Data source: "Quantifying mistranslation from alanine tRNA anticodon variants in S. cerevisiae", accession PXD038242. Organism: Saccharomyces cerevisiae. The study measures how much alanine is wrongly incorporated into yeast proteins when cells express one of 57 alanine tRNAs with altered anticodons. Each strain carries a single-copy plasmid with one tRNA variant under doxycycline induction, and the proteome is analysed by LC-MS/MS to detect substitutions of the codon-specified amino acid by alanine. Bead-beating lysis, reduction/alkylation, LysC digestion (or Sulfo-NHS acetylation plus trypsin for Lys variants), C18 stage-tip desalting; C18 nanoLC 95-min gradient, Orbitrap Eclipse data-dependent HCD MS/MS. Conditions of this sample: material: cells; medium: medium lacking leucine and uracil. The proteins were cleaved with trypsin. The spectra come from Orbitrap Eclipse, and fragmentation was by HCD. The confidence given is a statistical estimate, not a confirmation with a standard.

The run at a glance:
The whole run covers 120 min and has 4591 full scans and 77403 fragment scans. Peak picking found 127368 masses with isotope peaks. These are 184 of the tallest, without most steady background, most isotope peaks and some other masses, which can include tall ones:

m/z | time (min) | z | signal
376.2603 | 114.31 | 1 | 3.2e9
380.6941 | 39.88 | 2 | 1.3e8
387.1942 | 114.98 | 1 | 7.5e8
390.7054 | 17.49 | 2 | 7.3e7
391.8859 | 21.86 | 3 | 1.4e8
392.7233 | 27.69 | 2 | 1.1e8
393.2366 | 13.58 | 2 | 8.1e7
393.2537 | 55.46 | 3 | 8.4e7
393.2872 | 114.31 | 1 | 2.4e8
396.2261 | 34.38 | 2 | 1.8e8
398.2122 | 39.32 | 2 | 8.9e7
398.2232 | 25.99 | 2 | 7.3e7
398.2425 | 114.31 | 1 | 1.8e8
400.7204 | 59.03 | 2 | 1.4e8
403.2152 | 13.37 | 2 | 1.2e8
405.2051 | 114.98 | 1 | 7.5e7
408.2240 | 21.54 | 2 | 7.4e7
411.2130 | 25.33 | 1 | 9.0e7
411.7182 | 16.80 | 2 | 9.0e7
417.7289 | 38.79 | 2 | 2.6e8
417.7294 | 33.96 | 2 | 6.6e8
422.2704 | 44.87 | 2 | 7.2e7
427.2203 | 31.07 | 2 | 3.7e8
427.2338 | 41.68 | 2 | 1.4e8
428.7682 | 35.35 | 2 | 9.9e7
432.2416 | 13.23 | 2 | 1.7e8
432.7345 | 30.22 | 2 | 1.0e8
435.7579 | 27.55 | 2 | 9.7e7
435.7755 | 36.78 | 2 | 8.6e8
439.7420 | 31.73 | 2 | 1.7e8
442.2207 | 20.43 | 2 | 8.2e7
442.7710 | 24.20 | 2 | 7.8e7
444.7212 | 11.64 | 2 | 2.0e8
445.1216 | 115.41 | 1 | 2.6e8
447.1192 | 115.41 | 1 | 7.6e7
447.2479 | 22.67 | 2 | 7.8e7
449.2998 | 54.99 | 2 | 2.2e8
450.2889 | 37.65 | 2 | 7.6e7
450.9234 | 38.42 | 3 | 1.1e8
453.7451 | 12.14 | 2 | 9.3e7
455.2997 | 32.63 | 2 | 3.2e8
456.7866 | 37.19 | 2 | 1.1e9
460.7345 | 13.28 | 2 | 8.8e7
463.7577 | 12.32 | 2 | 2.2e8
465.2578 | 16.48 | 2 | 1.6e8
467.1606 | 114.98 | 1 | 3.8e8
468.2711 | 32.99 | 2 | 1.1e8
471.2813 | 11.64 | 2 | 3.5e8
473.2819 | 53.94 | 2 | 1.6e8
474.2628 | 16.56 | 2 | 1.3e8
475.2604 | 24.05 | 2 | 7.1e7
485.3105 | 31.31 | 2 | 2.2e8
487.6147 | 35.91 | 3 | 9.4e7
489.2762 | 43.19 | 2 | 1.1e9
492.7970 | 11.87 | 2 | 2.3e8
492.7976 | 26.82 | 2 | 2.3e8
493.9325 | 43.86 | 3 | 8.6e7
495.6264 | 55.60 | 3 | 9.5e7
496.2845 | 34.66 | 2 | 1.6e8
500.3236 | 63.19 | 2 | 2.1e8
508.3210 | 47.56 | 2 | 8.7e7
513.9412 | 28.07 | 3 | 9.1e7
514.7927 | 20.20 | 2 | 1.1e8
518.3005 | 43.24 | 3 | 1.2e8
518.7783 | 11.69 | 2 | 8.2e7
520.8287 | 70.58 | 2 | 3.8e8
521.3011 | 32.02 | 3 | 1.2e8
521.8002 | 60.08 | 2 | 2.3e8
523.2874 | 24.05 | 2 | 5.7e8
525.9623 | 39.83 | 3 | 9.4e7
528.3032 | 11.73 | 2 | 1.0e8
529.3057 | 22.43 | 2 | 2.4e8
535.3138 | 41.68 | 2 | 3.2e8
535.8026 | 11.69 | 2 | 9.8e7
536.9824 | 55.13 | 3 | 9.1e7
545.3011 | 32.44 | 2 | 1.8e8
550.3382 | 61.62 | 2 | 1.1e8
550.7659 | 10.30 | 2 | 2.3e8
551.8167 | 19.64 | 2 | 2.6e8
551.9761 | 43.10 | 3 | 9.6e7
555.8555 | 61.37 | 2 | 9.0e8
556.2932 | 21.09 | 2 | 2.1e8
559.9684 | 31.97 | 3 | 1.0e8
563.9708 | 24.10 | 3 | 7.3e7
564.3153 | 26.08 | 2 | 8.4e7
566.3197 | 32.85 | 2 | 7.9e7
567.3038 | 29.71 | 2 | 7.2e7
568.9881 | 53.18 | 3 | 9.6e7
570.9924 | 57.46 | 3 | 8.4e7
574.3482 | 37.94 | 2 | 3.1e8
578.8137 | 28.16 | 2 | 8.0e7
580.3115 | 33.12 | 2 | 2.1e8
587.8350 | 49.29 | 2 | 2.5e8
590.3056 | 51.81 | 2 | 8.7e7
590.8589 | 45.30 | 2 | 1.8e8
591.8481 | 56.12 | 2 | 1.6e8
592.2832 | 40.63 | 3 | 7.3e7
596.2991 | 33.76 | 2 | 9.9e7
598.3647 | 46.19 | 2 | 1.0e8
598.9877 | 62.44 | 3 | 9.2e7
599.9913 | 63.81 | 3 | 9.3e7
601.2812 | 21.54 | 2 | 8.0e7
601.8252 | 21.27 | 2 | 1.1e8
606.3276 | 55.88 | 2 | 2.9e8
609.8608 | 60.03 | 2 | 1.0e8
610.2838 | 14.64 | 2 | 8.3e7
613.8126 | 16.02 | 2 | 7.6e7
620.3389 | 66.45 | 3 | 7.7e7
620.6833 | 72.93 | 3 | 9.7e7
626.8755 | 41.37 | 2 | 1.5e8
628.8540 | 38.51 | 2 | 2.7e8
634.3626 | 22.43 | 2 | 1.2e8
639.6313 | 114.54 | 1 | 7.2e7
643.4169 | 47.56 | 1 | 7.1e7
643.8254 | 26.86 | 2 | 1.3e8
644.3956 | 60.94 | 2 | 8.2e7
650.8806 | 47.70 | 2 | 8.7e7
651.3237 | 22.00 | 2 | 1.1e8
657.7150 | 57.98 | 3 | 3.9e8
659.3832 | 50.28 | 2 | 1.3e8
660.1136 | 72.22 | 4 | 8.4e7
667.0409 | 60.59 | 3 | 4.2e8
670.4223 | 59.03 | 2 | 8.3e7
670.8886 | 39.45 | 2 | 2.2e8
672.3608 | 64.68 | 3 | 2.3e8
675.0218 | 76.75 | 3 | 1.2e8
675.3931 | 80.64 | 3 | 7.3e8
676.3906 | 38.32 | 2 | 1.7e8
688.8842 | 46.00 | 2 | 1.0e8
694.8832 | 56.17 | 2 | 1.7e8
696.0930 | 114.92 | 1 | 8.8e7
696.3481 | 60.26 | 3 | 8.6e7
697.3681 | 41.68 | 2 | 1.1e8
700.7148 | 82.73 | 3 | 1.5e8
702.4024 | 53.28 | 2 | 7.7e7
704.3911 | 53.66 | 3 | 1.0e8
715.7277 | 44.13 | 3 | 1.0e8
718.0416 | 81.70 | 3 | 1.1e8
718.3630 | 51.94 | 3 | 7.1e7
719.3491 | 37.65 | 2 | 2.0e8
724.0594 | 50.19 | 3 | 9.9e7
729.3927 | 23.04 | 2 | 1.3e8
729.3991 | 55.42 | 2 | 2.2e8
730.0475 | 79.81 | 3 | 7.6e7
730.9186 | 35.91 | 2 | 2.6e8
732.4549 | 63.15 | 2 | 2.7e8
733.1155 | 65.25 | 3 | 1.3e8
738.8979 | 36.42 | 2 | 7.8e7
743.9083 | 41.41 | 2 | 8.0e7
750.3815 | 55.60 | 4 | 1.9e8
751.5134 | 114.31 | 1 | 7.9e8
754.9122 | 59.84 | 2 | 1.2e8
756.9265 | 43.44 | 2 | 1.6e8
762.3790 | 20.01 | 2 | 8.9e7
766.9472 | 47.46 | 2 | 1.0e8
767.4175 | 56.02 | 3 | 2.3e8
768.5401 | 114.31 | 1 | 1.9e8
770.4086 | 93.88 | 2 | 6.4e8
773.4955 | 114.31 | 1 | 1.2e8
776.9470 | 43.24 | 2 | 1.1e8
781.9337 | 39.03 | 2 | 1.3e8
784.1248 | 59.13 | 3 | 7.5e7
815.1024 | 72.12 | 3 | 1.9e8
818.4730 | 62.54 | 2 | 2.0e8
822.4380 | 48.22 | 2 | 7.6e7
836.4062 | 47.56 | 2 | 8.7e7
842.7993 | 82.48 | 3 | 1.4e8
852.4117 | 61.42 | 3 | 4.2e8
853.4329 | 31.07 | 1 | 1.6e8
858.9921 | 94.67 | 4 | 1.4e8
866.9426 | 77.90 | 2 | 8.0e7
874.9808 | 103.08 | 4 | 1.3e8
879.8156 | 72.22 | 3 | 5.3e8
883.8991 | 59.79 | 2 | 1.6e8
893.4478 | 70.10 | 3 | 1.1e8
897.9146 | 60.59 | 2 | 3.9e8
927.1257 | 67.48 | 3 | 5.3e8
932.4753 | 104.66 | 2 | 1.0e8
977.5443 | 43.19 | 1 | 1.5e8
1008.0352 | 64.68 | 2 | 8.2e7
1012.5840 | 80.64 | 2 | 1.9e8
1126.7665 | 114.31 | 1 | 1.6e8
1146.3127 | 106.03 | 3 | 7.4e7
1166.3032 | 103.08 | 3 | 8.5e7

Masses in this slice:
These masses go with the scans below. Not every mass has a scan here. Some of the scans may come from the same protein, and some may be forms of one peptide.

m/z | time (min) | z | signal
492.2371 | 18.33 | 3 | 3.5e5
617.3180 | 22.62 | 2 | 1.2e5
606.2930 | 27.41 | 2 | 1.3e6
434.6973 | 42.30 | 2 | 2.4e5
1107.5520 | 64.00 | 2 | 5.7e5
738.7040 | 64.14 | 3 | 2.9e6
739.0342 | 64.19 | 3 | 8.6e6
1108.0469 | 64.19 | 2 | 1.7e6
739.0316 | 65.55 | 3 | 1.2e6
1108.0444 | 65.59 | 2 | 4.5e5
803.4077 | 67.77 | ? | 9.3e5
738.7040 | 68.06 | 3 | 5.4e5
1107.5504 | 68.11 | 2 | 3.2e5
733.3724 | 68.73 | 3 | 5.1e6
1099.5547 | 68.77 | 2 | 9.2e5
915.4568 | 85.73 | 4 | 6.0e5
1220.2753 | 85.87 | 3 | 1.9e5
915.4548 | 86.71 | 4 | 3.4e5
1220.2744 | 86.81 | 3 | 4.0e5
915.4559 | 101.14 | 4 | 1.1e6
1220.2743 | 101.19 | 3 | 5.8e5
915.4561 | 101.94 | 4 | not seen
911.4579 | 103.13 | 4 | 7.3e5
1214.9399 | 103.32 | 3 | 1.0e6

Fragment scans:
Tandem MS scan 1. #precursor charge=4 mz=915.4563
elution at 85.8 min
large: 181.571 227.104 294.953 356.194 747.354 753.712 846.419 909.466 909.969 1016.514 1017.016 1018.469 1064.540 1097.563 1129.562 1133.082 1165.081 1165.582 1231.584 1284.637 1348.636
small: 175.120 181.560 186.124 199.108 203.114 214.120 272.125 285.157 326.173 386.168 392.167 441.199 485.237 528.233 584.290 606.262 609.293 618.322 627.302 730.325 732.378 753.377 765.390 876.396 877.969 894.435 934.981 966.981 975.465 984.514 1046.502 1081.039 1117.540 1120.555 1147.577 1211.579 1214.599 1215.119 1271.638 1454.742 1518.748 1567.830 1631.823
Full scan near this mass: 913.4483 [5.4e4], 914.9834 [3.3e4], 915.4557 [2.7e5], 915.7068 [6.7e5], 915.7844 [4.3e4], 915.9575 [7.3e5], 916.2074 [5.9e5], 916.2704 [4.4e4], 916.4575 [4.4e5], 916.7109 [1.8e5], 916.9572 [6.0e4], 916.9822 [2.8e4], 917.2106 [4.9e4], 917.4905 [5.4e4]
Sequence: ANK[+42.0106]PMYVDGVNVAPEVDSVLK[+42.0106]HM[+15.9949]K[+42.0106]EFSEQVR
Match confidence: uncertain, 60%
Runners-up: [+42.0106]-ANKPMYVDGVNVAPEVDSVLK[+42.0106]HM[+15.9949]K[+42.0106]EFSEQVR [outside chance, 5%]; another sequence or form [outside chance, 35%]
From: Glucose-6-phosphate isomerase (PGI1, P12709), if the peptide is right
Marked peaks, assuming the first: {"175.12": "y1", "186.12": "int(VN-CO)", "199.11": "int(PE-CO)", "214.12": "int(VN)", "227.10": "int(PE)", "272.13": "int(VDG)", "285.16": "int(NK[+42.0106])", "326.17": "int(PEV)", "356.19": "b3", "386.17": "int(DGVN)", "392.17": "int(PMY)", "441.20": "int(PEVD)", "528.23": "int(PEVDS)", "584.29": "b5", "606.26": "int(PMYVD)", "618.32": "y5", "627.30": "int(PEVDSV)", "730.33": "b6-NH3", "747.35": "b6", "753.38": "y18+++", "753.71": "y18+++ M+1", "765.39": "y6", "846.42": "b7", "894.44": "y7", "909.47": "y14++", "909.97": "y14++ M+1", "934.98": "y15-CH4SO++", "966.98": "y15++", "984.51": "y16-CH4SO++", "1016.51": "y16++", "1017.02": "y16++ M+1", "1018.47": "b9", "1064.54": "y8", "1081.04": "y17++", "1097.56": "y18-CH4SO++", "1117.54": "b10", "1120.56": "y18-H2O++", "1129.56": "y18++", "1133.08": "y19-CH4SO++", "1147.58": "b21-NH3++", "1165.08": "y19++", "1165.58": "y19++ M+1", "1211.58": "y9", "1231.58": "b11", "1271.64": "y21++", "1284.64": "y10-CH4SO", "1348.64": "y10", "1454.74": "y11-CH4SO", "1518.75": "y11", "1567.83": "y12-CH4SO", "1631.82": "y12"}

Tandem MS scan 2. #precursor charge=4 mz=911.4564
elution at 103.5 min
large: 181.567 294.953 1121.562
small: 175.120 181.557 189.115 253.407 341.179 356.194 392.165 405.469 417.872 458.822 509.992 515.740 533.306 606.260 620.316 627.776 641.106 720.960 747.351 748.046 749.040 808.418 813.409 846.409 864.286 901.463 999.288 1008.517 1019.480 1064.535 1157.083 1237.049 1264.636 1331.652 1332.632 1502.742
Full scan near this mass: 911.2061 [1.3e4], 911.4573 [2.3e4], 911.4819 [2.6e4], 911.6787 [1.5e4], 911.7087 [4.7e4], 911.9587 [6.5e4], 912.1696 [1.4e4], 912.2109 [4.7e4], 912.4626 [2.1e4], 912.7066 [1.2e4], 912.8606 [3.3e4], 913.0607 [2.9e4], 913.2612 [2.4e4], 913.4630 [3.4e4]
Sequence: ANK[+42.0106]PMYVDGVNVAPEVDSVLK[+42.0106]HMK[+42.0106]EFSEQVR
Match confidence: uncertain, 40%
Runners-up: another sequence or form [uncertain, 60%]
From: Glucose-6-phosphate isomerase (PGI1, P12709), if the peptide is right
Marked peaks: {"175.12": "y1", "356.19": "b3", "392.17": "int(PMY)", "606.26": "int(PMYVD)", "747.35": "b6", "748.05": "y18+++", "808.42": "y12++", "901.46": "y14++", "1008.52": "y16++", "1064.54": "y8", "1121.56": "y18++", "1157.08": "y19++", "1332.63": "y10", "1502.74": "y11"}

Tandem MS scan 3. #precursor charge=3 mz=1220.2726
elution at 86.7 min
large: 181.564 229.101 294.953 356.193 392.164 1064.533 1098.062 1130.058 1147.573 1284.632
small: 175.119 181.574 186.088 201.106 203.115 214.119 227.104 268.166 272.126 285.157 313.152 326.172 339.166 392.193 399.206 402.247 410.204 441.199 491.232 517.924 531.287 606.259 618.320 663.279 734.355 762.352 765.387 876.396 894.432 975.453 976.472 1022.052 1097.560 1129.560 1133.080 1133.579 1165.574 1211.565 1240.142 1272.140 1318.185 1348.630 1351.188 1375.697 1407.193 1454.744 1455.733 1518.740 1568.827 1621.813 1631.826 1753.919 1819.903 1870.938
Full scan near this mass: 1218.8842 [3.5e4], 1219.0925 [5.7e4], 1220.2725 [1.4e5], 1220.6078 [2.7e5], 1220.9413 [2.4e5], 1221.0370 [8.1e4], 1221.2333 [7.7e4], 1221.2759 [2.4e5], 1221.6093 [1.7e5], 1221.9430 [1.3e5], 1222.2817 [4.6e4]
Sequence: ANK[+42.0106]PMYVDGVNVAPEVDSVLK[+42.0106]HM[+15.9949]K[+42.0106]EFSEQVR
Match confidence: probable, 90%
From: Glucose-6-phosphate isomerase (PGI1, P12709)
Marked peaks: {"175.12": "y1", "186.09": "b2", "268.17": "int(VAP)", "272.13": "int(VDG)", "285.16": "int(NVA)", "326.17": "int(PEV)", "339.17": "b3-NH3", "356.19": "b3", "392.16": "int(PMY)", "399.21": "int(K[+42.0106]PM)", "402.25": "y3", "441.20": "int(PEVD)", "491.23": "int(PMYV)", "531.29": "y4", "606.26": "int(PMYVD)", "618.32": "y5", "663.28": "int(PMYVDG)", "765.39": "y6", "894.43": "y7", "1064.53": "y8", "1097.56": "y18-CH4SO++", "1098.06": "y18-CH4SO++ M+1", "1129.56": "y18++", "1147.57": "b21-NH3++", "1211.57": "y9", "1284.63": "y10-CH4SO", "1348.63": "y10", "1407.19": "y24++", "1454.74": "y11-CH4SO", "1518.74": "y11", "1631.83": "y12", "1753.92": "y14-CH4SO"}

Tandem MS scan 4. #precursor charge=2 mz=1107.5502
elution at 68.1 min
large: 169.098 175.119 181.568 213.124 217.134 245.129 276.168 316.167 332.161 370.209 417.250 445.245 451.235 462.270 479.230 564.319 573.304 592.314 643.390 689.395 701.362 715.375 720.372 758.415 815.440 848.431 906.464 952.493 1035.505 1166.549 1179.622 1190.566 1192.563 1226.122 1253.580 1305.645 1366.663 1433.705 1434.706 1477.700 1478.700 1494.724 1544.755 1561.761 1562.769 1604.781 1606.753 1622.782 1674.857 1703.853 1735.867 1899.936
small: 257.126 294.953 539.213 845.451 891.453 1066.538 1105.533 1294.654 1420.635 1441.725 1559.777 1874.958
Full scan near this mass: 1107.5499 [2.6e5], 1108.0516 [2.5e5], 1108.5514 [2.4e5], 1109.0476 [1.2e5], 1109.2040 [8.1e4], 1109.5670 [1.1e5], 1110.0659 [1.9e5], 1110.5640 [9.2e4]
Sequence: FPAYLQQLSM[+15.9949]ESNGK[+42.0106]SVTR
Match confidence: secure, 99%
From: Glucose-6-phosphate isomerase (PGI1, P12709)
Marked peaks: {"169.10": "int(PA)", "175.12": "y1", "217.13": "a2", "245.13": "b2", "257.13": "int(QQ)", "276.17": "y2", "316.17": "b3", "332.16": "int(PAY)", "370.21": "int(LQQ)", "445.25": "y4-NH3", "451.24": "a4", "462.27": "y4", "479.23": "b4", "564.32": "a5", "573.30": "int(PAYLQ)", "592.31": "b5", "689.40": "y6", "701.36": "int(PAYLQQ)", "720.37": "b6", "848.43": "b7", "1166.55": "y10", "1253.58": "y11", "1366.66": "y12", "1477.70": "y13-NH3", "1478.70": "y13-NH3 M+1", "1494.72": "y13", "1604.78": "y14-H2O", "1622.78": "y14", "1735.87": "y15"}

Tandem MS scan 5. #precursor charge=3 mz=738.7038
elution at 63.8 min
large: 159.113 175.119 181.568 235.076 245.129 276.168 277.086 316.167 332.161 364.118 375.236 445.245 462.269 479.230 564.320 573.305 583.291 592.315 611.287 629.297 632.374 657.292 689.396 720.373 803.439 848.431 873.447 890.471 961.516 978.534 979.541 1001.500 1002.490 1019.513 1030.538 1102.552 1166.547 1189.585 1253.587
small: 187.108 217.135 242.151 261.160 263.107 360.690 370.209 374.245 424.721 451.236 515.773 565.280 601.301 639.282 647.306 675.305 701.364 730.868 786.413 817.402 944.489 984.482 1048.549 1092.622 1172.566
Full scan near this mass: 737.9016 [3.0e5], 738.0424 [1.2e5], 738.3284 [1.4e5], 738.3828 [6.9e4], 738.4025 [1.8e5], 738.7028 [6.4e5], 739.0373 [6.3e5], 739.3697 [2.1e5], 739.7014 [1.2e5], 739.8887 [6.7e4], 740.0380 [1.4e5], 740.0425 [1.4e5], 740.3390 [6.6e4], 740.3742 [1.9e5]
Same neutral mass as scan 4, in a different charge state, but 4 min earlier. Shared peaks include that scan's b6, b7, y1, y2, y4, y6, y10 and y11.
Sequence: FPAYLQQLSM[+15.9949]ESNGK[+42.0106]SVTR
Match confidence: secure, 98%
From: Glucose-6-phosphate isomerase (PGI1, P12709)
Marked peaks: {"159.11": "int(SV-CO)", "175.12": "y1", "187.11": "int(SV)", "217.14": "a2", "235.08": "int(SM[+15.9949])", "242.15": "int(LQ)", "245.13": "b2", "276.17": "y2", "277.09": "int(M[+15.9949]E)", "316.17": "b3", "332.16": "int(PAY)", "364.12": "int(SM[+15.9949]E)", "370.21": "int(LQQ)", "375.24": "y3", "445.25": "y4-NH3", "451.24": "a4", "462.27": "y4", "479.23": "b4", "564.32": "a5", "573.31": "int(PAYLQ)", "592.32": "b5", "632.37": "y5", "689.40": "y6", "701.36": "int(PAYLQQ)", "720.37": "b6", "786.41": "y7-NH3", "803.44": "y7", "848.43": "b7", "873.45": "y8-NH3", "890.47": "y8", "944.49": "b8-NH3", "961.52": "b8", "1001.50": "y9-H2O", "1002.49": "y9-NH3", "1019.51": "y9", "1030.54": "b9-H2O", "1048.55": "b9", "1102.55": "y10-CH4SO", "1166.55": "y10", "1189.59": "y11-CH4SO", "1253.59": "y11"}

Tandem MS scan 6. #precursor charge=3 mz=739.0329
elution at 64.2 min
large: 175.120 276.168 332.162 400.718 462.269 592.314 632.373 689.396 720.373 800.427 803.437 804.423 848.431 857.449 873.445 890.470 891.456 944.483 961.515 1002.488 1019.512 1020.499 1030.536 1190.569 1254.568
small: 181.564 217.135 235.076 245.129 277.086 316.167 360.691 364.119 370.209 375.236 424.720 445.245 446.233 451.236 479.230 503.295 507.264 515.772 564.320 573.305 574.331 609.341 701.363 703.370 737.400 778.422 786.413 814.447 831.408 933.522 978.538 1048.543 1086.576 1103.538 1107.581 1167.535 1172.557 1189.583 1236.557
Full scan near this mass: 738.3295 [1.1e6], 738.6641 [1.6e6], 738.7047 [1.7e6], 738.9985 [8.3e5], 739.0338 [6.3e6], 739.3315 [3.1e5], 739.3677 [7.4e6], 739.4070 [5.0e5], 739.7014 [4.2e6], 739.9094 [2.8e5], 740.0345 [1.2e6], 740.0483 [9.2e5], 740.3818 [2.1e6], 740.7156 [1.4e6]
Compared with scan 5, the neutral mass is about 0.99 Da heavier. The peaks in common include that scan's b6, b7, b8, b9, y1, y2, y3 and y4. Shifted by that mass: that scan's y7 to 804.42, y8 to 891.46, y9 to 1020.50, y10 to 1167.54, y11 to 1254.57.
Sequence: FPAYLQQLSM[+15.9949]ESNGK[+43.0058]SVTR
Match confidence: probable, 90%
From: Glucose-6-phosphate isomerase (PGI1, P12709)
Marked peaks: {"175.12": "y1", "217.14": "a2", "235.08": "int(SM[+15.9949])", "245.13": "b2", "276.17": "y2", "277.09": "int(M[+15.9949]E)", "316.17": "b3", "332.16": "int(PAY)", "364.12": "int(SM[+15.9949]E)", "370.21": "int(LQQ)", "375.24": "y3", "445.25": "y4-NH3", "446.23": "y8++", "451.24": "a4", "462.27": "y4", "479.23": "b4", "564.32": "a5", "573.31": "int(PAYLQ)", "592.31": "b5", "701.36": "int(PAYLQQ)", "720.37": "b6", "786.41": "y7-H2O", "804.42": "y7", "831.41": "b7-NH3", "848.43": "b7", "873.45": "y8-H2O", "891.46": "y8", "933.52": "a8", "944.48": "b8-NH3", "961.52": "b8", "1002.49": "y9-H2O", "1020.50": "y9", "1030.54": "b9-H2O", "1048.54": "b9", "1167.54": "y10", "1236.56": "y11-H2O", "1254.57": "y11"}

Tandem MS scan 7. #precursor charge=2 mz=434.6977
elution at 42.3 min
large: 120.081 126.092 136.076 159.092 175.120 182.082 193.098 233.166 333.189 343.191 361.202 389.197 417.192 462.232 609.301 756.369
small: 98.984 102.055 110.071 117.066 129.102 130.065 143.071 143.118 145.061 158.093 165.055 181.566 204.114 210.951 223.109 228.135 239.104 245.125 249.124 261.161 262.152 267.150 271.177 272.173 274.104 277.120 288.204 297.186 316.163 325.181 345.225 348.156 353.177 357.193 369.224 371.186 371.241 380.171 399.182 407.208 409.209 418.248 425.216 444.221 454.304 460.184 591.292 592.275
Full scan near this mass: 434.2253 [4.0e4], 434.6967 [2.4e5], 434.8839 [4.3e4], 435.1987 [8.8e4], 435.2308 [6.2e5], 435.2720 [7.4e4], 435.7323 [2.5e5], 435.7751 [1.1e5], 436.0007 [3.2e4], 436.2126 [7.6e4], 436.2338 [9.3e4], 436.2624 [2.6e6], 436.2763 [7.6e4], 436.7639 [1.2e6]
Sequence: SGEWK[+42.0106]GY
Match confidence: favoured, 70%
Runners-up: another sequence or form [outside chance, 30%]
From: Glucose-6-phosphate isomerase (PGI1, P12709), if the peptide is right
Marked peaks: {"102.06": "immonium E", "117.07": "a2", "126.09": "immonium K(ac)-NH3", "136.08": "immonium Y", "143.12": "immonium K(ac)", "145.06": "b2", "159.09": "immonium W", "182.08": "y1", "239.10": "y2", "274.10": "b3", "409.21": "y3", "460.18": "b4"}

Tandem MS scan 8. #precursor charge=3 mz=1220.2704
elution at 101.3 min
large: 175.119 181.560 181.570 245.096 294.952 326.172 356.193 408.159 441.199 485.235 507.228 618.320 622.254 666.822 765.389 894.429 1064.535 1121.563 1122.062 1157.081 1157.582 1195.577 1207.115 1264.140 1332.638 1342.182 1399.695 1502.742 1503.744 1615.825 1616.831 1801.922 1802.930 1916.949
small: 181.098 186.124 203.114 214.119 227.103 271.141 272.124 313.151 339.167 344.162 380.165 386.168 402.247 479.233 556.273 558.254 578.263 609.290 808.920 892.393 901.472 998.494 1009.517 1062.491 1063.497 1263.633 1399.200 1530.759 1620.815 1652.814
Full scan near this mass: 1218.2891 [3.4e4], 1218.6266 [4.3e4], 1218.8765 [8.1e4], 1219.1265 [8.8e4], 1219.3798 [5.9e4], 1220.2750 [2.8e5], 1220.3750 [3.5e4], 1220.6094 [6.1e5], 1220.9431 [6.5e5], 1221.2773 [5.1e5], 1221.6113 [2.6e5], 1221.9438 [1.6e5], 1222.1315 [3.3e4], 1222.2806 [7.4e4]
Same precursor as scan 3, but 15 min later. A modification may sit on another residue here, which would move the fragments between the two sites. The peaks in common include that scan's b3, y1, y3, y5, y6, y7 and y8.
Sequence: ANK[+42.0106]PM[+15.9949]YVDGVNVAPEVDSVLK[+42.0106]HMK[+42.0106]EFSEQVR
Match confidence: probable, 90%
From: Glucose-6-phosphate isomerase (PGI1, P12709)
Marked peaks: {"175.12": "y1", "271.14": "int(GVN)", "272.12": "int(VDG)", "326.17": "int(PEV)", "339.17": "b3-NH3", "356.19": "b3", "386.17": "int(DGVN)", "402.25": "y3", "408.16": "int(PM[+15.9949]Y)", "441.20": "int(PEVD)", "507.23": "int(PM[+15.9949]YV)", "578.26": "int(K[+42.0106]PM[+15.9949]Y)", "618.32": "y5", "622.25": "int(PM[+15.9949]YVD)", "666.82": "y10++", "765.39": "y6", "894.43": "y7", "901.47": "y14++", "1064.54": "y8", "1121.56": "y18++", "1122.06": "y18++ M+1", "1157.08": "y19++", "1157.58": "y19++ M+1", "1195.58": "y9", "1263.63": "y21++", "1264.14": "y21++ M+1", "1332.64": "y10", "1399.20": "y24++", "1399.70": "y24++ M+1", "1502.74": "y11", "1503.74": "y11 M+1", "1615.83": "y12", "1616.83": "y12 M+1", "1801.92": "y14", "1802.93": "y14 M+1", "1916.95": "y15"}

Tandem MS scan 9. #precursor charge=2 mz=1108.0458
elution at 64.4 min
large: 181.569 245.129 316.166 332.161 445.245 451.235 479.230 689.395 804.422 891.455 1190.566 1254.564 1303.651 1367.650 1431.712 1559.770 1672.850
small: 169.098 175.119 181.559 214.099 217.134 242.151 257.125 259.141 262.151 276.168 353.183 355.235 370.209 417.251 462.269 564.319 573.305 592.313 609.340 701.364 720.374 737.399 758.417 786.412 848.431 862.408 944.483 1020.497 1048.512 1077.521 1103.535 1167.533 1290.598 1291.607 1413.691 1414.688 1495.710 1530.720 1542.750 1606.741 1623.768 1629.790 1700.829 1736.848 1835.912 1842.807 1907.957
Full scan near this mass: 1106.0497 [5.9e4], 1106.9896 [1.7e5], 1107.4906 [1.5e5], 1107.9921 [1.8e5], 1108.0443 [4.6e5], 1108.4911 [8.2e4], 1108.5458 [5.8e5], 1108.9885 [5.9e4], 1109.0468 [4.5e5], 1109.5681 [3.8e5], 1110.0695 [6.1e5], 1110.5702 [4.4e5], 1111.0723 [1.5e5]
Same neutral mass as scan 6, in a different charge state and at about the same time. Shared peaks include scan 6's y1, y2, y4, y7, y8, y9, y10 and y11.
Sequence: FPAYLQQLSM[+15.9949]ESNGK[+43.0058]SVTR
Match confidence: probable, 90%
From: Glucose-6-phosphate isomerase (PGI1, P12709)
Marked peaks: {"175.12": "y1", "217.13": "a2", "245.13": "b2", "259.14": "y2-NH3", "276.17": "y2", "316.17": "b3", "332.16": "int(PAY)", "370.21": "int(LQQ)", "445.25": "y4-NH3", "451.24": "a4", "462.27": "y4", "479.23": "b4", "564.32": "a5", "573.31": "int(PAYLQ)", "592.31": "b5", "701.36": "int(PAYLQQ)", "720.37": "b6", "786.41": "y7-H2O", "804.42": "y7", "848.43": "b7", "891.46": "y8", "944.48": "b8-NH3", "1020.50": "y9", "1103.54": "y10-CH4SO", "1167.53": "y10", "1190.57": "y11-CH4SO", "1254.56": "y11", "1303.65": "y12-CH4SO", "1367.65": "y12", "1431.71": "y13-CH4SO", "1495.71": "y13", "1559.77": "y14-CH4SO", "1606.74": "y14-NH3", "1623.77": "y14", "1672.85": "y15-CH4SO", "1736.85": "y15", "1835.91": "y16-CH4SO"}

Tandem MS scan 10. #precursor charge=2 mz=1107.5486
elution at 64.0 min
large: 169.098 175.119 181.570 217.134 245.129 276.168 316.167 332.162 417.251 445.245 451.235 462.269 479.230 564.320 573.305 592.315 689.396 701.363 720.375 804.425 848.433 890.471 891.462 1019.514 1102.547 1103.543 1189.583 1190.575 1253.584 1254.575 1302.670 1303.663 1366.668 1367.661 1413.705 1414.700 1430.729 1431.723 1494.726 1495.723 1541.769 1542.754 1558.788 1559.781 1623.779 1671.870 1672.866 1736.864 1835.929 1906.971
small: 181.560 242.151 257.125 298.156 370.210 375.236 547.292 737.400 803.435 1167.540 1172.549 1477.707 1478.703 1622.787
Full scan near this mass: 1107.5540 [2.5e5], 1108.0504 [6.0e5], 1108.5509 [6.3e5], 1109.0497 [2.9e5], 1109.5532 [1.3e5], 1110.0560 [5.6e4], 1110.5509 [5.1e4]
Same precursor as scan 4, but 4 min earlier. Recurring here: that scan's y1, y2, y4, y6, y11, y12, y13 and y14.
Sequence: FPAYLQQLSM[+15.9949]ESNGK[+42.0106]SVTR
Match confidence: secure, 99%
From: Glucose-6-phosphate isomerase (PGI1, P12709)
Marked peaks: {"175.12": "y1", "217.13": "a2", "245.13": "b2", "276.17": "y2", "298.16": "b3-H2O", "316.17": "b3", "332.16": "int(PAY)", "370.21": "int(LQQ)", "375.24": "y3", "445.25": "y4-NH3", "451.24": "a4", "462.27": "y4", "479.23": "b4", "564.32": "a5", "573.31": "int(PAYLQ)", "592.32": "b5", "689.40": "y6", "701.36": "int(PAYLQQ)", "720.38": "b6", "803.44": "y7", "848.43": "b7", "890.47": "y8", "1019.51": "y9", "1102.55": "y10-CH4SO", "1103.54": "y10-CH4SO M+1", "1189.58": "y11-CH4SO", "1253.58": "y11", "1302.67": "y12-CH4SO", "1303.66": "y12-CH4SO M+1", "1366.67": "y12", "1430.73": "y13-CH4SO", "1431.72": "y13-CH4SO M+1", "1477.71": "y13-NH3", "1478.70": "y13-NH3 M+1", "1494.73": "y13", "1495.72": "y13 M+1", "1558.79": "y14-CH4SO", "1559.78": "y14-CH4SO M+1", "1622.79": "y14", "1623.78": "y14 M+1", "1671.87": "y15-CH4SO", "1672.87": "y15-CH4SO M+1"}

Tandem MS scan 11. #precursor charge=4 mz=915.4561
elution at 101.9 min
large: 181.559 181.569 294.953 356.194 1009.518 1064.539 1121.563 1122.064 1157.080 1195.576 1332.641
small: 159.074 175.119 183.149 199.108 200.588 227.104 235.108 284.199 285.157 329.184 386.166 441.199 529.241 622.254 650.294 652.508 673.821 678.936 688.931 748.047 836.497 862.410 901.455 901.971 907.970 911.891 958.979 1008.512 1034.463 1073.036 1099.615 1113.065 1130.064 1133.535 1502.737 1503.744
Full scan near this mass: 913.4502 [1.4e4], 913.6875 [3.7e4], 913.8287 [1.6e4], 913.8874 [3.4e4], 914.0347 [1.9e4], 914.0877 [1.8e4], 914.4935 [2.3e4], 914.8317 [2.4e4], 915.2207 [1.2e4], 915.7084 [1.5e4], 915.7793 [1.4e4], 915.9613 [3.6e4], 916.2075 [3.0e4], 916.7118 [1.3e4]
The same neutral mass as scan 3, at another charge, but 15 min later. A modification may sit on another residue here, which would move the fragments between the two sites. Recurring here: that scan's b3, y1 and y8.
Sequence: ANK[+42.0106]PM[+15.9949]YVDGVNVAPEVDSVLK[+42.0106]HMK[+42.0106]EFSEQVR
Match confidence: favoured, 75%
Runners-up: another sequence or form [outside chance, 25%]
From: Glucose-6-phosphate isomerase (PGI1, P12709), if the peptide is right
Marked peaks: {"175.12": "y1", "285.16": "int(NVA)", "356.19": "b3", "386.17": "int(DGVN)", "441.20": "int(PEVD)", "529.24": "int(NK[+42.0106]PM[+15.9949])", "622.25": "int(PM[+15.9949]YVD)", "673.82": "b12++", "748.05": "y18+++", "862.41": "b7", "901.46": "y14++", "958.98": "y15++", "1008.51": "y16++", "1034.46": "b9", "1064.54": "y8", "1073.04": "y17++", "1113.07": "y18-NH3++", "1121.56": "y18++", "1122.06": "y18++ M+1", "1133.54": "b10", "1157.08": "y19++", "1195.58": "y9", "1332.64": "y10", "1502.74": "y11", "1503.74": "y11 M+1"}

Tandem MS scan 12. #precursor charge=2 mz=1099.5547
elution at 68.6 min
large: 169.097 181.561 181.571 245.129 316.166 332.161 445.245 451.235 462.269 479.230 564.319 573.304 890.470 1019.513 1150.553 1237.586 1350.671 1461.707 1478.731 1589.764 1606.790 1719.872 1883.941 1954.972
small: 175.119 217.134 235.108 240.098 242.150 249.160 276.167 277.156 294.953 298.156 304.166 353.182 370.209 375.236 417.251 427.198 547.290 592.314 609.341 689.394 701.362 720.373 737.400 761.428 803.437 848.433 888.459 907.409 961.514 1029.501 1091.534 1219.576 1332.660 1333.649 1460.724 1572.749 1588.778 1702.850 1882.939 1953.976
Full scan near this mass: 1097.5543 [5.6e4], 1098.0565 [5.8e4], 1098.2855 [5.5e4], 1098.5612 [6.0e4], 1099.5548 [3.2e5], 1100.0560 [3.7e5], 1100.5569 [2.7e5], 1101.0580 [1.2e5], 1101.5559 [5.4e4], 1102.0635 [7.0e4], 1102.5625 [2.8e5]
Against scan 10, this peptide measures about 15.99 Da lighter. The peaks in common include scan 10's y1, y2, y3, y4, y6, y7, y8 and y9. Shifted by that mass: scan 10's y11 to 1237.59, y12 to 1350.67, y13 to 1478.73, y14 to 1606.79.
Sequence: FPAYLQQLSMESNGK[+42.0106]SVTR
Match confidence: secure, 99%
From: Glucose-6-phosphate isomerase (PGI1, P12709)
Marked peaks: {"169.10": "int(PA)", "175.12": "y1", "217.13": "a2", "235.11": "int(AY)", "242.15": "int(LQ)", "245.13": "b2", "249.16": "int(YL-CO)", "276.17": "y2", "277.16": "int(YL)", "298.16": "b3-H2O", "316.17": "b3", "332.16": "int(PAY)", "370.21": "int(LQQ)", "375.24": "y3", "445.25": "y4-NH3", "451.24": "a4", "462.27": "y4", "479.23": "b4", "564.32": "a5", "573.30": "int(PAYLQ)", "592.31": "b5", "689.39": "y6", "701.36": "int(PAYLQQ)", "720.37": "b6", "803.44": "y7", "848.43": "b7", "890.47": "y8", "961.51": "b8", "1019.51": "y9", "1150.55": "y10", "1219.58": "y11-H2O", "1237.59": "y11", "1332.66": "y12-H2O", "1333.65": "y12-NH3", "1350.67": "y12", "1460.72": "y13-H2O", "1461.71": "y13-NH3", "1478.73": "y13", "1588.78": "y14-H2O", "1589.76": "y14-NH3", "1606.79": "y14", "1702.85": "y15-NH3", "1719.87": "y15", "1882.94": "y16", "1883.94": "y16 M+1", "1953.98": "y17", "1954.97": "y17 M+1"}

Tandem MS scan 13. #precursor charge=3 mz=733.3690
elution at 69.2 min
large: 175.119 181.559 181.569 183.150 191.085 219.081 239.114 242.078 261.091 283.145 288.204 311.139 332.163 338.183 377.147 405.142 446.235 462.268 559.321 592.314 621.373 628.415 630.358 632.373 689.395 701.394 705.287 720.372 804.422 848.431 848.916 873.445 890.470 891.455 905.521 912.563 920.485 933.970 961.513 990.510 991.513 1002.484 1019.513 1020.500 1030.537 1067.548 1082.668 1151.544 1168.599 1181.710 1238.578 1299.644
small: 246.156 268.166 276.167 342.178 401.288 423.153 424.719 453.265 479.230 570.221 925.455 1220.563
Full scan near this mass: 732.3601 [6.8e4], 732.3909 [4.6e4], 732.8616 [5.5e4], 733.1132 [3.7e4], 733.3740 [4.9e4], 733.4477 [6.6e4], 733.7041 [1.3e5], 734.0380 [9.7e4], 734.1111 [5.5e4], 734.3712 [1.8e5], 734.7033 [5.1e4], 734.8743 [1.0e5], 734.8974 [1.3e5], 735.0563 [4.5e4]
Same neutral mass as scan 12, at another charge. Shared peaks include scan 12's b7, b8, y1, y2, y4, y6, y8 and y9.
Sequence: FPAYLQQLSMESNGK[+42.0106]SVTR
Match confidence: secure, 99%
From: Glucose-6-phosphate isomerase (PGI1, P12709)
Marked peaks: {"175.12": "y1", "276.17": "y2", "332.16": "int(PAY)", "342.18": "int(NGK[+42.0106])", "462.27": "y4", "479.23": "b4", "592.31": "b5", "632.37": "y5", "689.40": "y6", "720.37": "b6", "848.43": "b7", "873.45": "y8-NH3", "890.47": "y8", "961.51": "b8", "1002.48": "y9-NH3", "1019.51": "y9", "1030.54": "b9-H2O", "1220.56": "y11-NH3"}

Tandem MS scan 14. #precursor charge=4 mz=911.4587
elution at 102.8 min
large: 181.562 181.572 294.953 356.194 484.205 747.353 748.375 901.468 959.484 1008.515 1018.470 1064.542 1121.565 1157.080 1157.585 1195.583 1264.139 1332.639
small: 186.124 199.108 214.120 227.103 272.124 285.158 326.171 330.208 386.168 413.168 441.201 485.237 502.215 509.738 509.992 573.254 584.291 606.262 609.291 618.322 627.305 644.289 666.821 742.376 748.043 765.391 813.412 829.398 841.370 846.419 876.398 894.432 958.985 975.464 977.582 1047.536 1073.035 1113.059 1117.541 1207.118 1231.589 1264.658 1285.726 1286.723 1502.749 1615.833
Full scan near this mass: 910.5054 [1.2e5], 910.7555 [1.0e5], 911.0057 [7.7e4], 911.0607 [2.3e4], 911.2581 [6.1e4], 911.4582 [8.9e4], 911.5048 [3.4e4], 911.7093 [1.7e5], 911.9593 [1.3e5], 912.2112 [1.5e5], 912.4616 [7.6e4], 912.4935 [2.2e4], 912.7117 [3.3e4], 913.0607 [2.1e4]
Sequence: ANK[+42.0106]PMYVDGVNVAPEVDSVLK[+42.0106]HMK[+42.0106]EFSEQVR
Match confidence: uncertain, 40%
Runners-up: [+42.0106]-ANKPMYVDGVNVAPEVDSVLK[+42.0106]HMK[+42.0106]EFSEQVR [outside chance, 20%]; another sequence or form [uncertain, 40%]
From: Glucose-6-phosphate isomerase (PGI1, P12709), if the peptide is right
Marked peaks, assuming the first: {"186.12": "int(VN-CO)", "199.11": "int(PE-CO)", "214.12": "int(VN)", "227.10": "int(PE)", "272.12": "int(VDG)", "285.16": "int(NK[+42.0106])", "326.17": "int(PEV)", "356.19": "b3", "386.17": "int(DGVN)", "441.20": "int(PEVD)", "509.74": "b9++", "584.29": "b5", "606.26": "int(PMYVD)", "618.32": "y5", "627.31": "int(PEVDSV)", "666.82": "y10++", "747.35": "b6", "748.04": "y18+++", "748.38": "y6-NH3", "765.39": "y6", "829.40": "b7-NH3", "846.42": "b7", "894.43": "y7", "901.47": "y14++", "958.99": "y15++", "959.48": "y15++ M+1", "1008.52": "y16++", "1018.47": "b9", "1064.54": "y8", "1073.04": "y17++", "1113.06": "y18-NH3++", "1117.54": "b10", "1121.57": "y18++", "1157.08": "y19++", "1157.59": "y19++ M+1", "1195.58": "y9", "1231.59": "b11", "1332.64": "y10", "1502.75": "y11", "1615.83": "y12"}

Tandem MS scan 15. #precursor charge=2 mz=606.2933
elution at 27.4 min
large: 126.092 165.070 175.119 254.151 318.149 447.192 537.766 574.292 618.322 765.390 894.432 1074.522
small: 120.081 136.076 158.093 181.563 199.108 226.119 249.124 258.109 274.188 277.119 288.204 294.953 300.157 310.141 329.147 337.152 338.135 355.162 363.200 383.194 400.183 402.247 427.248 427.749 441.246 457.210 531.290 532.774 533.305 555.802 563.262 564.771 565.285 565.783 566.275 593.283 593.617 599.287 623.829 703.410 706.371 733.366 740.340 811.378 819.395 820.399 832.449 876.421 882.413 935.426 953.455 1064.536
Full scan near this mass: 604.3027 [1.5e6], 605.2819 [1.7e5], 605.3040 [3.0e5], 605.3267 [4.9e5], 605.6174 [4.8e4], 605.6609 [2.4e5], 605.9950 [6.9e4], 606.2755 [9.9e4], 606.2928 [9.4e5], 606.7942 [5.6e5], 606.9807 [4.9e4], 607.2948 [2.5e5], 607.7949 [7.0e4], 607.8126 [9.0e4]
Against scan 8, the neutral mass is about 2447.22 Da lighter. Shared peaks include scan 8's y1, y3, y5, y6, y7 and y8.
Sequence: M[+15.9949]K[+42.0106]EFSEQVR
Match confidence: secure, 99%
From: Glucose-6-phosphate isomerase (PGI1, P12709)
Marked peaks: {"120.08": "immonium F", "126.09": "immonium K(ac)-NH3", "158.09": "y1-NH3", "175.12": "y1", "249.12": "int(EF-CO)", "254.15": "b2-CH4SO", "258.11": "int(EQ)", "274.19": "y2", "277.12": "int(EF)", "300.16": "int(K[+42.0106]E)", "318.15": "b2", "383.19": "b3-CH4SO", "402.25": "y3", "447.19": "b3", "531.29": "y4", "532.77": "y8++", "574.29": "p-CH4SO++", "618.32": "y5", "765.39": "y6", "876.42": "y7-H2O", "894.43": "y7", "1064.54": "y8"}

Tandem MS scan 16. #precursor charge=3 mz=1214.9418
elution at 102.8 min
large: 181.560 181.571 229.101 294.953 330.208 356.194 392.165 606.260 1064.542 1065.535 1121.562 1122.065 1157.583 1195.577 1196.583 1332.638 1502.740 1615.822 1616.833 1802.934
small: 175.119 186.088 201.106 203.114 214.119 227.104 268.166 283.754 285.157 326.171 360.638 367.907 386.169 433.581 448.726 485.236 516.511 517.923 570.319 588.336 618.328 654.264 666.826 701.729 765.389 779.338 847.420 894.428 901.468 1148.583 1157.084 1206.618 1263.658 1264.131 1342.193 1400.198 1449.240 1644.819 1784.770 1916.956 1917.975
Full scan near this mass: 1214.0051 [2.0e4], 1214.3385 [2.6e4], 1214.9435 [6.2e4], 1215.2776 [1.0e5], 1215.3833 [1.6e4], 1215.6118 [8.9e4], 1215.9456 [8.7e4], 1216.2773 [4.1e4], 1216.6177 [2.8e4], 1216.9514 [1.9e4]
Relative to scan 8, this peptide measures about 15.99 Da lighter. The peaks in common include that scan's y10, y10++, y11, y12, y14++, y15, y18++ and y19++.
Sequence: ANK[+42.0106]PMYVDGVNVAPEVDSVLK[+42.0106]HMK[+42.0106]EFSEQVR
Match confidence: probable, 90%
From: Glucose-6-phosphate isomerase (PGI1, P12709)
Marked peaks: {"175.12": "y1", "186.09": "b2", "268.17": "int(VAP)", "285.16": "int(NVA)", "326.17": "int(PEV)", "356.19": "b3", "386.17": "int(DGVN)", "392.17": "int(PMY)", "606.26": "int(PMYVD)", "618.33": "y5", "666.83": "y10++", "765.39": "y6", "894.43": "y7", "901.47": "y14++", "1064.54": "y8", "1121.56": "y18++", "1122.07": "y18++ M+1", "1148.58": "y19-NH3++", "1157.08": "y19++", "1157.58": "y19++ M+1", "1195.58": "y9", "1196.58": "y9 M+1", "1206.62": "y20++", "1332.64": "y10", "1502.74": "y11", "1615.82": "y12", "1616.83": "y12 M+1", "1916.96": "y15", "1917.98": "y15 M+1"}

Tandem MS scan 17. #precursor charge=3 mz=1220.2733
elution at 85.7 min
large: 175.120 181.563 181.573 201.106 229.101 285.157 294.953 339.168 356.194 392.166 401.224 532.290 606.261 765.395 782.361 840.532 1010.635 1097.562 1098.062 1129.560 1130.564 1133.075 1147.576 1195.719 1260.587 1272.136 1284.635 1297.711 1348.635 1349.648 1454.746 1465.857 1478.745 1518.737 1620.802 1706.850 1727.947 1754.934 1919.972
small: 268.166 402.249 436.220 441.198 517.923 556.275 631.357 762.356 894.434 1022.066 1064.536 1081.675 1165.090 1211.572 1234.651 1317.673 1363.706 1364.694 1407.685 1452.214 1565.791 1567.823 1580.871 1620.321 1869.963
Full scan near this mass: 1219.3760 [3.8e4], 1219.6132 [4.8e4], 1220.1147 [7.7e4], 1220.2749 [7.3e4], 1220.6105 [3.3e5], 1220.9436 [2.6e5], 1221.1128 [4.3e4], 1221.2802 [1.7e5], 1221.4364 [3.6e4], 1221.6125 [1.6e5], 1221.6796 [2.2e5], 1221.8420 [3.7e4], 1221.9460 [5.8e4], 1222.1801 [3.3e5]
Sequence: ANK[+42.0106]PMYVDGVNVAPEVDSVLK[+42.0106]HM[+15.9949]K[+42.0106]EFSEQVR
Match confidence: uncertain, 40%
Runners-up: another sequence or form [uncertain, 60%]
From: Glucose-6-phosphate isomerase (PGI1, P12709), if the peptide is right
Marked peaks: {"175.12": "y1", "268.17": "int(VAP)", "285.16": "int(NVA)", "339.17": "b3-NH3", "356.19": "b3", "392.17": "int(PMY)", "402.25": "y3", "436.22": "b4-NH3", "441.20": "int(PEVD)", "606.26": "int(PMYVD)", "765.40": "y6", "894.43": "y7", "1064.54": "y8", "1097.56": "y18-CH4SO++", "1098.06": "y18-CH4SO++ M+1", "1129.56": "y18++", "1147.58": "b21-NH3++", "1165.09": "y19++", "1211.57": "y9", "1284.64": "y10-CH4SO", "1348.64": "y10", "1349.65": "y10 M+1", "1454.75": "y11-CH4SO", "1518.74": "y11", "1567.82": "y12-CH4SO"}

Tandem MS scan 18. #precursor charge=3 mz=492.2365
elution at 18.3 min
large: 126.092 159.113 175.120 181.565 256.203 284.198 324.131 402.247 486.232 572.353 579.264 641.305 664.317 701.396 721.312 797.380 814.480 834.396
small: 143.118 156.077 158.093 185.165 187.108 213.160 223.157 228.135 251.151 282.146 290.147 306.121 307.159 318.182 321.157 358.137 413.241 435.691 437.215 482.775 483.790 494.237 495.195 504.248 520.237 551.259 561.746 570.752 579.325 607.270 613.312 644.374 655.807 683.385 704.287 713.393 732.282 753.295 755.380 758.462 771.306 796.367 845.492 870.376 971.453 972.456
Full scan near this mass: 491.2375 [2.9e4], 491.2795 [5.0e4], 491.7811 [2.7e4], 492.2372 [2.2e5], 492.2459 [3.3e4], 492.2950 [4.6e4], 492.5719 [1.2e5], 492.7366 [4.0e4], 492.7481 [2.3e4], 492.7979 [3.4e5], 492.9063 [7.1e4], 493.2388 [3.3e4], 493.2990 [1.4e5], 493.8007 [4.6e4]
Sequence: FK[+42.0106]GEHINSTEDR
Match confidence: secure, 99%
From: Glucose-6-phosphate isomerase (PGI1, P12709)
Marked peaks: {"126.09": "immonium K(ac)-NH3", "143.12": "immonium K(ac)", "158.09": "y1-NH3", "175.12": "y1", "290.15": "y2", "306.12": "int(GEH-H2O)", "318.18": "b2", "321.16": "b5++", "324.13": "int(GEH)", "437.22": "int(GEHI)", "486.23": "y8++", "494.24": "int(K[+42.0106]GEH)", "504.25": "b4", "520.24": "y4", "570.75": "y10-NH3++", "579.26": "y10++", "607.27": "y5", "613.31": "a5", "641.31": "b5", "655.81": "y11-NH3++", "664.32": "y11++", "704.29": "y6-NH3", "721.31": "y6", "834.40": "y7", "971.45": "y8", "972.46": "y8 M+1"}

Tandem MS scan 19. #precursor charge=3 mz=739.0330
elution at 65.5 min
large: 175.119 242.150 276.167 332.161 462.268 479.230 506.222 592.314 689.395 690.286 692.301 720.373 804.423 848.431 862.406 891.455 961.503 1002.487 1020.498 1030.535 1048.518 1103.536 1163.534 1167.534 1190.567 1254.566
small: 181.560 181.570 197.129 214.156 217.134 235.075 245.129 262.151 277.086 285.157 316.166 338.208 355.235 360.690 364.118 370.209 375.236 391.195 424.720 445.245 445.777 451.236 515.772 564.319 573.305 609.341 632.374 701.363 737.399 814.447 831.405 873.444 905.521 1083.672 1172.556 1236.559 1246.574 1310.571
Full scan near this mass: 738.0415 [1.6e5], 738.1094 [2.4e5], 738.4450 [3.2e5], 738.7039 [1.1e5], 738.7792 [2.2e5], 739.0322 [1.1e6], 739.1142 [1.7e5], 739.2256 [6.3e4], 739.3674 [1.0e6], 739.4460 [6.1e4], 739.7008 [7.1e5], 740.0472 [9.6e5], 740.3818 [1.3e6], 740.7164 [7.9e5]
The same neutral mass as scan 9, at another charge. Recurring here: that scan's b5, b6, b7, y1, y2, y4, y10 and y11.
Sequence: FPAYLQQLSM[+15.9949]ESNGK[+43.0058]SVTR
Match confidence: probable, 90%
From: Glucose-6-phosphate isomerase (PGI1, P12709)
Marked peaks: {"175.12": "y1", "214.16": "int(LQ-CO)", "217.13": "a2", "235.08": "int(SM[+15.9949])", "242.15": "int(LQ)", "245.13": "b2", "276.17": "y2", "277.09": "int(M[+15.9949]E)", "316.17": "b3", "332.16": "int(PAY)", "364.12": "int(SM[+15.9949]E)", "370.21": "int(LQQ)", "375.24": "y3", "445.25": "y4-NH3", "451.24": "a4", "462.27": "y4", "479.23": "b4", "564.32": "a5", "573.31": "int(PAYLQ)", "592.31": "b5", "701.36": "int(PAYLQQ)", "720.37": "b6", "831.41": "b7-NH3", "848.43": "b7", "1030.54": "b9-H2O", "1167.53": "y10", "1236.56": "y11-H2O", "1254.57": "y11"}

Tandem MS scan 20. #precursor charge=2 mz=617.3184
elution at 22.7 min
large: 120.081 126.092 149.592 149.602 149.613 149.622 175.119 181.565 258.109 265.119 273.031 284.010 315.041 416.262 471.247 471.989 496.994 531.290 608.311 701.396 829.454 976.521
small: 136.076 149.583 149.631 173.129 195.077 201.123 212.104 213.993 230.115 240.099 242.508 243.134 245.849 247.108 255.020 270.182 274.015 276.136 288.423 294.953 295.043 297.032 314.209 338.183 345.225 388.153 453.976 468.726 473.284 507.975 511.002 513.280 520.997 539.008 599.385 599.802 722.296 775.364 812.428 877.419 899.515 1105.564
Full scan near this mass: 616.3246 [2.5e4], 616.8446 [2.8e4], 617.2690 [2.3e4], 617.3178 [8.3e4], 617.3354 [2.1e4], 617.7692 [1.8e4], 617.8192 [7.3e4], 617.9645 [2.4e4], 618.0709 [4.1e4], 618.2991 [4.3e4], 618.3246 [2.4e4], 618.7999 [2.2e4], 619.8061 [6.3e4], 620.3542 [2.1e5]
Sequence: QEFQK[+42.0106]DAK[+42.0106]R
Match confidence: probable, 90%
From: Glucose-6-phosphate isomerase (PGI1, P12709)
Marked peaks: {"120.08": "immonium F", "126.09": "immonium K(ac)-NH3", "175.12": "y1", "230.12": "a2", "240.10": "b2-H2O", "258.11": "b2", "345.23": "y2", "388.15": "b3-NH3", "416.26": "y3", "513.28": "y4-H2O", "531.29": "y4", "608.31": "p-H2O++", "701.40": "y5", "812.43": "y6-NH3", "829.45": "y6", "976.52": "y7", "1105.56": "y8"}

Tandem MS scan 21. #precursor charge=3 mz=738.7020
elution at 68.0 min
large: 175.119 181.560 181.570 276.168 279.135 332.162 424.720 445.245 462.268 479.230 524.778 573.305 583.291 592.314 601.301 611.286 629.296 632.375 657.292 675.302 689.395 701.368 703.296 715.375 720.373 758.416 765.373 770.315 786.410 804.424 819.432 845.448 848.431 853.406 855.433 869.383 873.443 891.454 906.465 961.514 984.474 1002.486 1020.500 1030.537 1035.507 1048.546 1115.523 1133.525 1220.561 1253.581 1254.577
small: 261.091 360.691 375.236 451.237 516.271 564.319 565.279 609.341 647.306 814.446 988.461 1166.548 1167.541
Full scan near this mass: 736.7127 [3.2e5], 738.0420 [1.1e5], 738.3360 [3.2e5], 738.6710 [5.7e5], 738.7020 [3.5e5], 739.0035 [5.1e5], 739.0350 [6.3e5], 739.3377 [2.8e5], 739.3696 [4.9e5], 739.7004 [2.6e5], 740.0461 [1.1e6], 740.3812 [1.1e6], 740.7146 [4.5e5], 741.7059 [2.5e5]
Same neutral mass as scan 10, at another charge, but 4 min later. Shared peaks include scan 10's b6, b7, y1, y2, y3, y4, y6 and y11.
Sequence: FPAYLQQLSM[+15.9949]ESNGK[+42.0106]SVTR
Match confidence: probable, 95%
From: Glucose-6-phosphate isomerase (PGI1, P12709)
Marked peaks: {"175.12": "y1", "276.17": "y2", "332.16": "int(PAY)", "375.24": "y3", "445.25": "y4-NH3", "451.24": "a4", "462.27": "y4", "479.23": "b4", "564.32": "a5", "573.31": "int(PAYLQ)", "592.31": "b5", "632.38": "y5", "689.40": "y6", "701.37": "int(PAYLQQ)", "720.37": "b6", "786.41": "y7-NH3", "848.43": "b7", "873.44": "y8-NH3", "961.51": "b8", "1002.49": "y9-NH3", "1020.50": "b18++", "1030.54": "b9-H2O", "1048.55": "b9", "1166.55": "y10", "1253.58": "y11", "1254.58": "y11 M+1"}

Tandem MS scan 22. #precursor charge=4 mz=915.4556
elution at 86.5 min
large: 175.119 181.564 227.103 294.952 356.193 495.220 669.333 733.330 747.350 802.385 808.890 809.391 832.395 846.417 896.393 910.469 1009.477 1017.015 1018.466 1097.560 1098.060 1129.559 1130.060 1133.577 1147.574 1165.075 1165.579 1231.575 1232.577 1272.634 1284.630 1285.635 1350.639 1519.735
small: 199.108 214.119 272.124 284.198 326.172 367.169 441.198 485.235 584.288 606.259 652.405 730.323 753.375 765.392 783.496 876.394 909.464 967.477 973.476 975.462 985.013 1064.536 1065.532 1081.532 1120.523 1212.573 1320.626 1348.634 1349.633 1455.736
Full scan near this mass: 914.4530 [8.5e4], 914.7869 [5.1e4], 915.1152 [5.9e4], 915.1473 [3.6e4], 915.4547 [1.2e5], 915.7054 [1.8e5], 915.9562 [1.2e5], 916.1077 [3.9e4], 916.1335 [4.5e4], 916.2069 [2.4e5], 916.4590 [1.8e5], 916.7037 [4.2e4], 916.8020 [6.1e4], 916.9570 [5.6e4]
Sequence: ANK[+42.0106]PMYVDGVNVAPEVDSVLK[+42.0106]HM[+15.9949]K[+42.0106]EFSEQVR
Match confidence: outside chance, 35%
Runners-up: another sequence or form [favoured, 65%]
From: Glucose-6-phosphate isomerase (PGI1, P12709), if the peptide is right
Marked peaks: {"175.12": "y1", "272.12": "int(VDG)", "326.17": "int(PEV)", "356.19": "b3", "441.20": "int(PEVD)", "584.29": "b5", "606.26": "int(PMYVD)", "730.32": "b6-NH3", "747.35": "b6", "753.38": "y18+++", "765.39": "y6", "846.42": "b7", "909.46": "y14++", "1018.47": "b9", "1064.54": "y8", "1065.53": "y8 M+1", "1097.56": "y18-CH4SO++", "1129.56": "y18++", "1130.06": "y18++ M+1", "1147.57": "b21-NH3++", "1165.08": "y19++", "1165.58": "y19++ M+1", "1231.58": "b11", "1232.58": "b11 M+1", "1284.63": "y10-CH4SO", "1285.64": "y10-CH4SO M+1", "1348.63": "y10", "1349.63": "y10 M+1", "1350.64": "y10 M+2"}

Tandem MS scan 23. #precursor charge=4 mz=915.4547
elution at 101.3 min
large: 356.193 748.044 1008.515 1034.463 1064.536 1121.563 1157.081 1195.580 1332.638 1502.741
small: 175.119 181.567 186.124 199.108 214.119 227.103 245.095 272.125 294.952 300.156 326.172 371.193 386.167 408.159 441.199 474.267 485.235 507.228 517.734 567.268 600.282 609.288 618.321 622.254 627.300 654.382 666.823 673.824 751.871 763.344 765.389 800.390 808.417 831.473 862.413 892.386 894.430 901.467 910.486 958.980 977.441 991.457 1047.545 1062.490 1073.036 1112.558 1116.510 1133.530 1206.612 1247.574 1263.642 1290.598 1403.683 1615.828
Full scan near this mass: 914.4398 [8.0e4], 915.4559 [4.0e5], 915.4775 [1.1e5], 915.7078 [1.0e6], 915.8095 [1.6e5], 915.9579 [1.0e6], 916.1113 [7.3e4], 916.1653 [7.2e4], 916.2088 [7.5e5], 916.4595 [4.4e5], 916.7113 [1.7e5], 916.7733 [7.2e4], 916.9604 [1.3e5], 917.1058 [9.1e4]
Sequence: ANK[+42.0106]PM[+15.9949]YVDGVNVAPEVDSVLK[+42.0106]HMK[+42.0106]EFSEQVR
Match confidence: outside chance, 35%
Runners-up: [+42.0106]-ANKPM[+15.9949]YVDGVNVAPEVDSVLK[+42.0106]HMK[+42.0106]EFSEQVR [outside chance, 15%]; another sequence or form [uncertain, 50%]
From: Glucose-6-phosphate isomerase (PGI1, P12709), if the peptide is right
Marked peaks, assuming the first: {"175.12": "y1", "186.12": "int(VN-CO)", "199.11": "int(PE-CO)", "214.12": "int(VN)", "227.10": "int(PE)", "245.10": "int(PM[+15.9949])", "272.13": "int(VDG)", "300.16": "int(K[+42.0106]E)", "326.17": "int(PEV)", "356.19": "b3", "371.19": "int(VDGV)", "386.17": "int(DGVN)", "408.16": "int(PM[+15.9949]Y)", "441.20": "int(PEVD)", "507.23": "int(PM[+15.9949]YV)", "517.73": "b9++", "567.27": "b10++", "600.28": "b5", "618.32": "y5", "622.25": "int(PM[+15.9949]YVD)", "627.30": "int(PEVDSV)", "666.82": "y10++", "673.82": "b12++", "748.04": "y18+++", "751.87": "y11++", "763.34": "b6", "765.39": "y6", "808.42": "y12++", "862.41": "b7", "894.43": "y7", "901.47": "y14++", "958.98": "y15++", "977.44": "b8", "1008.52": "y16++", "1034.46": "b9", "1064.54": "y8", "1073.04": "y17++", "1112.56": "y18-H2O++", "1116.51": "b10-NH3", "1121.56": "y18++", "1133.53": "b10", "1157.08": "y19++", "1195.58": "y9", "1206.61": "y20++", "1247.57": "b11", "1263.64": "y21++", "1332.64": "y10", "1502.74": "y11", "1615.83": "y12"}

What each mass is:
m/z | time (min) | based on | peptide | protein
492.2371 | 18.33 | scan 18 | FK[+42.0106]GEHINSTEDR | PGI1
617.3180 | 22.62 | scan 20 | QEFQK[+42.0106]DAK[+42.0106]R | PGI1
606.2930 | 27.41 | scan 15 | M[+15.9949]K[+42.0106]EFSEQVR | PGI1
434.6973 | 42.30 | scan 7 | SGEWK[+42.0106]GY (uncertain) | PGI1, if the peptide is right
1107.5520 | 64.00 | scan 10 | FPAYLQQLSM[+15.9949]ESNGK[+42.0106]SVTR | PGI1
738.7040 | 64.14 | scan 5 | FPAYLQQLSM[+15.9949]ESNGK[+42.0106]SVTR | PGI1
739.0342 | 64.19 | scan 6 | FPAYLQQLSM[+15.9949]ESNGK[+43.0058]SVTR | PGI1
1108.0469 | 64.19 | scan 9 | FPAYLQQLSM[+15.9949]ESNGK[+43.0058]SVTR | PGI1
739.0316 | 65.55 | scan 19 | FPAYLQQLSM[+15.9949]ESNGK[+43.0058]SVTR | PGI1
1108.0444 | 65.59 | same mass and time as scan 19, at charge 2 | FPAYLQQLSM[+15.9949]ESNGK[+43.0058]SVTR | PGI1
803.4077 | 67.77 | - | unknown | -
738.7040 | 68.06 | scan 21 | FPAYLQQLSM[+15.9949]ESNGK[+42.0106]SVTR | PGI1
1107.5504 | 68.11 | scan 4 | FPAYLQQLSM[+15.9949]ESNGK[+42.0106]SVTR | PGI1
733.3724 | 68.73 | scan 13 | FPAYLQQLSMESNGK[+42.0106]SVTR | PGI1
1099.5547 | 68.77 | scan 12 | FPAYLQQLSMESNGK[+42.0106]SVTR | PGI1
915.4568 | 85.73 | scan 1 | ANK[+42.0106]PMYVDGVNVAPEVDSVLK[+42.0106]HM[+15.9949]K[+42.0106]EFSEQVR (uncertain) | PGI1, if the peptide is right
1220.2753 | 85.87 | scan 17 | ANK[+42.0106]PMYVDGVNVAPEVDSVLK[+42.0106]HM[+15.9949]K[+42.0106]EFSEQVR (only a guess) | PGI1, if the peptide is right
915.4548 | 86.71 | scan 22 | ANK[+42.0106]PMYVDGVNVAPEVDSVLK[+42.0106]HM[+15.9949]K[+42.0106]EFSEQVR (only a guess) | PGI1, if the peptide is right
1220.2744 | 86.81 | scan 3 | ANK[+42.0106]PMYVDGVNVAPEVDSVLK[+42.0106]HM[+15.9949]K[+42.0106]EFSEQVR | PGI1
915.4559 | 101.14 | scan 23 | ANK[+42.0106]PM[+15.9949]YVDGVNVAPEVDSVLK[+42.0106]HMK[+42.0106]EFSEQVR (only a guess) | PGI1, if the peptide is right
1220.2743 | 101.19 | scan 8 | ANK[+42.0106]PM[+15.9949]YVDGVNVAPEVDSVLK[+42.0106]HMK[+42.0106]EFSEQVR | PGI1
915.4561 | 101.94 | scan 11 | ANK[+42.0106]PM[+15.9949]YVDGVNVAPEVDSVLK[+42.0106]HMK[+42.0106]EFSEQVR (uncertain) | PGI1, if the peptide is right
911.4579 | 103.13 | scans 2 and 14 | ANK[+42.0106]PMYVDGVNVAPEVDSVLK[+42.0106]HMK[+42.0106]EFSEQVR (only a guess) | PGI1, if the peptide is right
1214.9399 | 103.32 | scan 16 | ANK[+42.0106]PMYVDGVNVAPEVDSVLK[+42.0106]HMK[+42.0106]EFSEQVR | PGI1

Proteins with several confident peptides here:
- Scans 3, 4, 5, 6, 8, 9, 10, 12, 13, 15, 16, 18, 19, 20 and 21: 5 peptides of Glucose-6-phosphate isomerase (PGI1, P12709). These scans cover residues 36-44, 94-105, 116-146 and 357-375 of its 554 residues. Scans 1, 2, 7, 11, 14, 17, 22 and 23 may belong here too.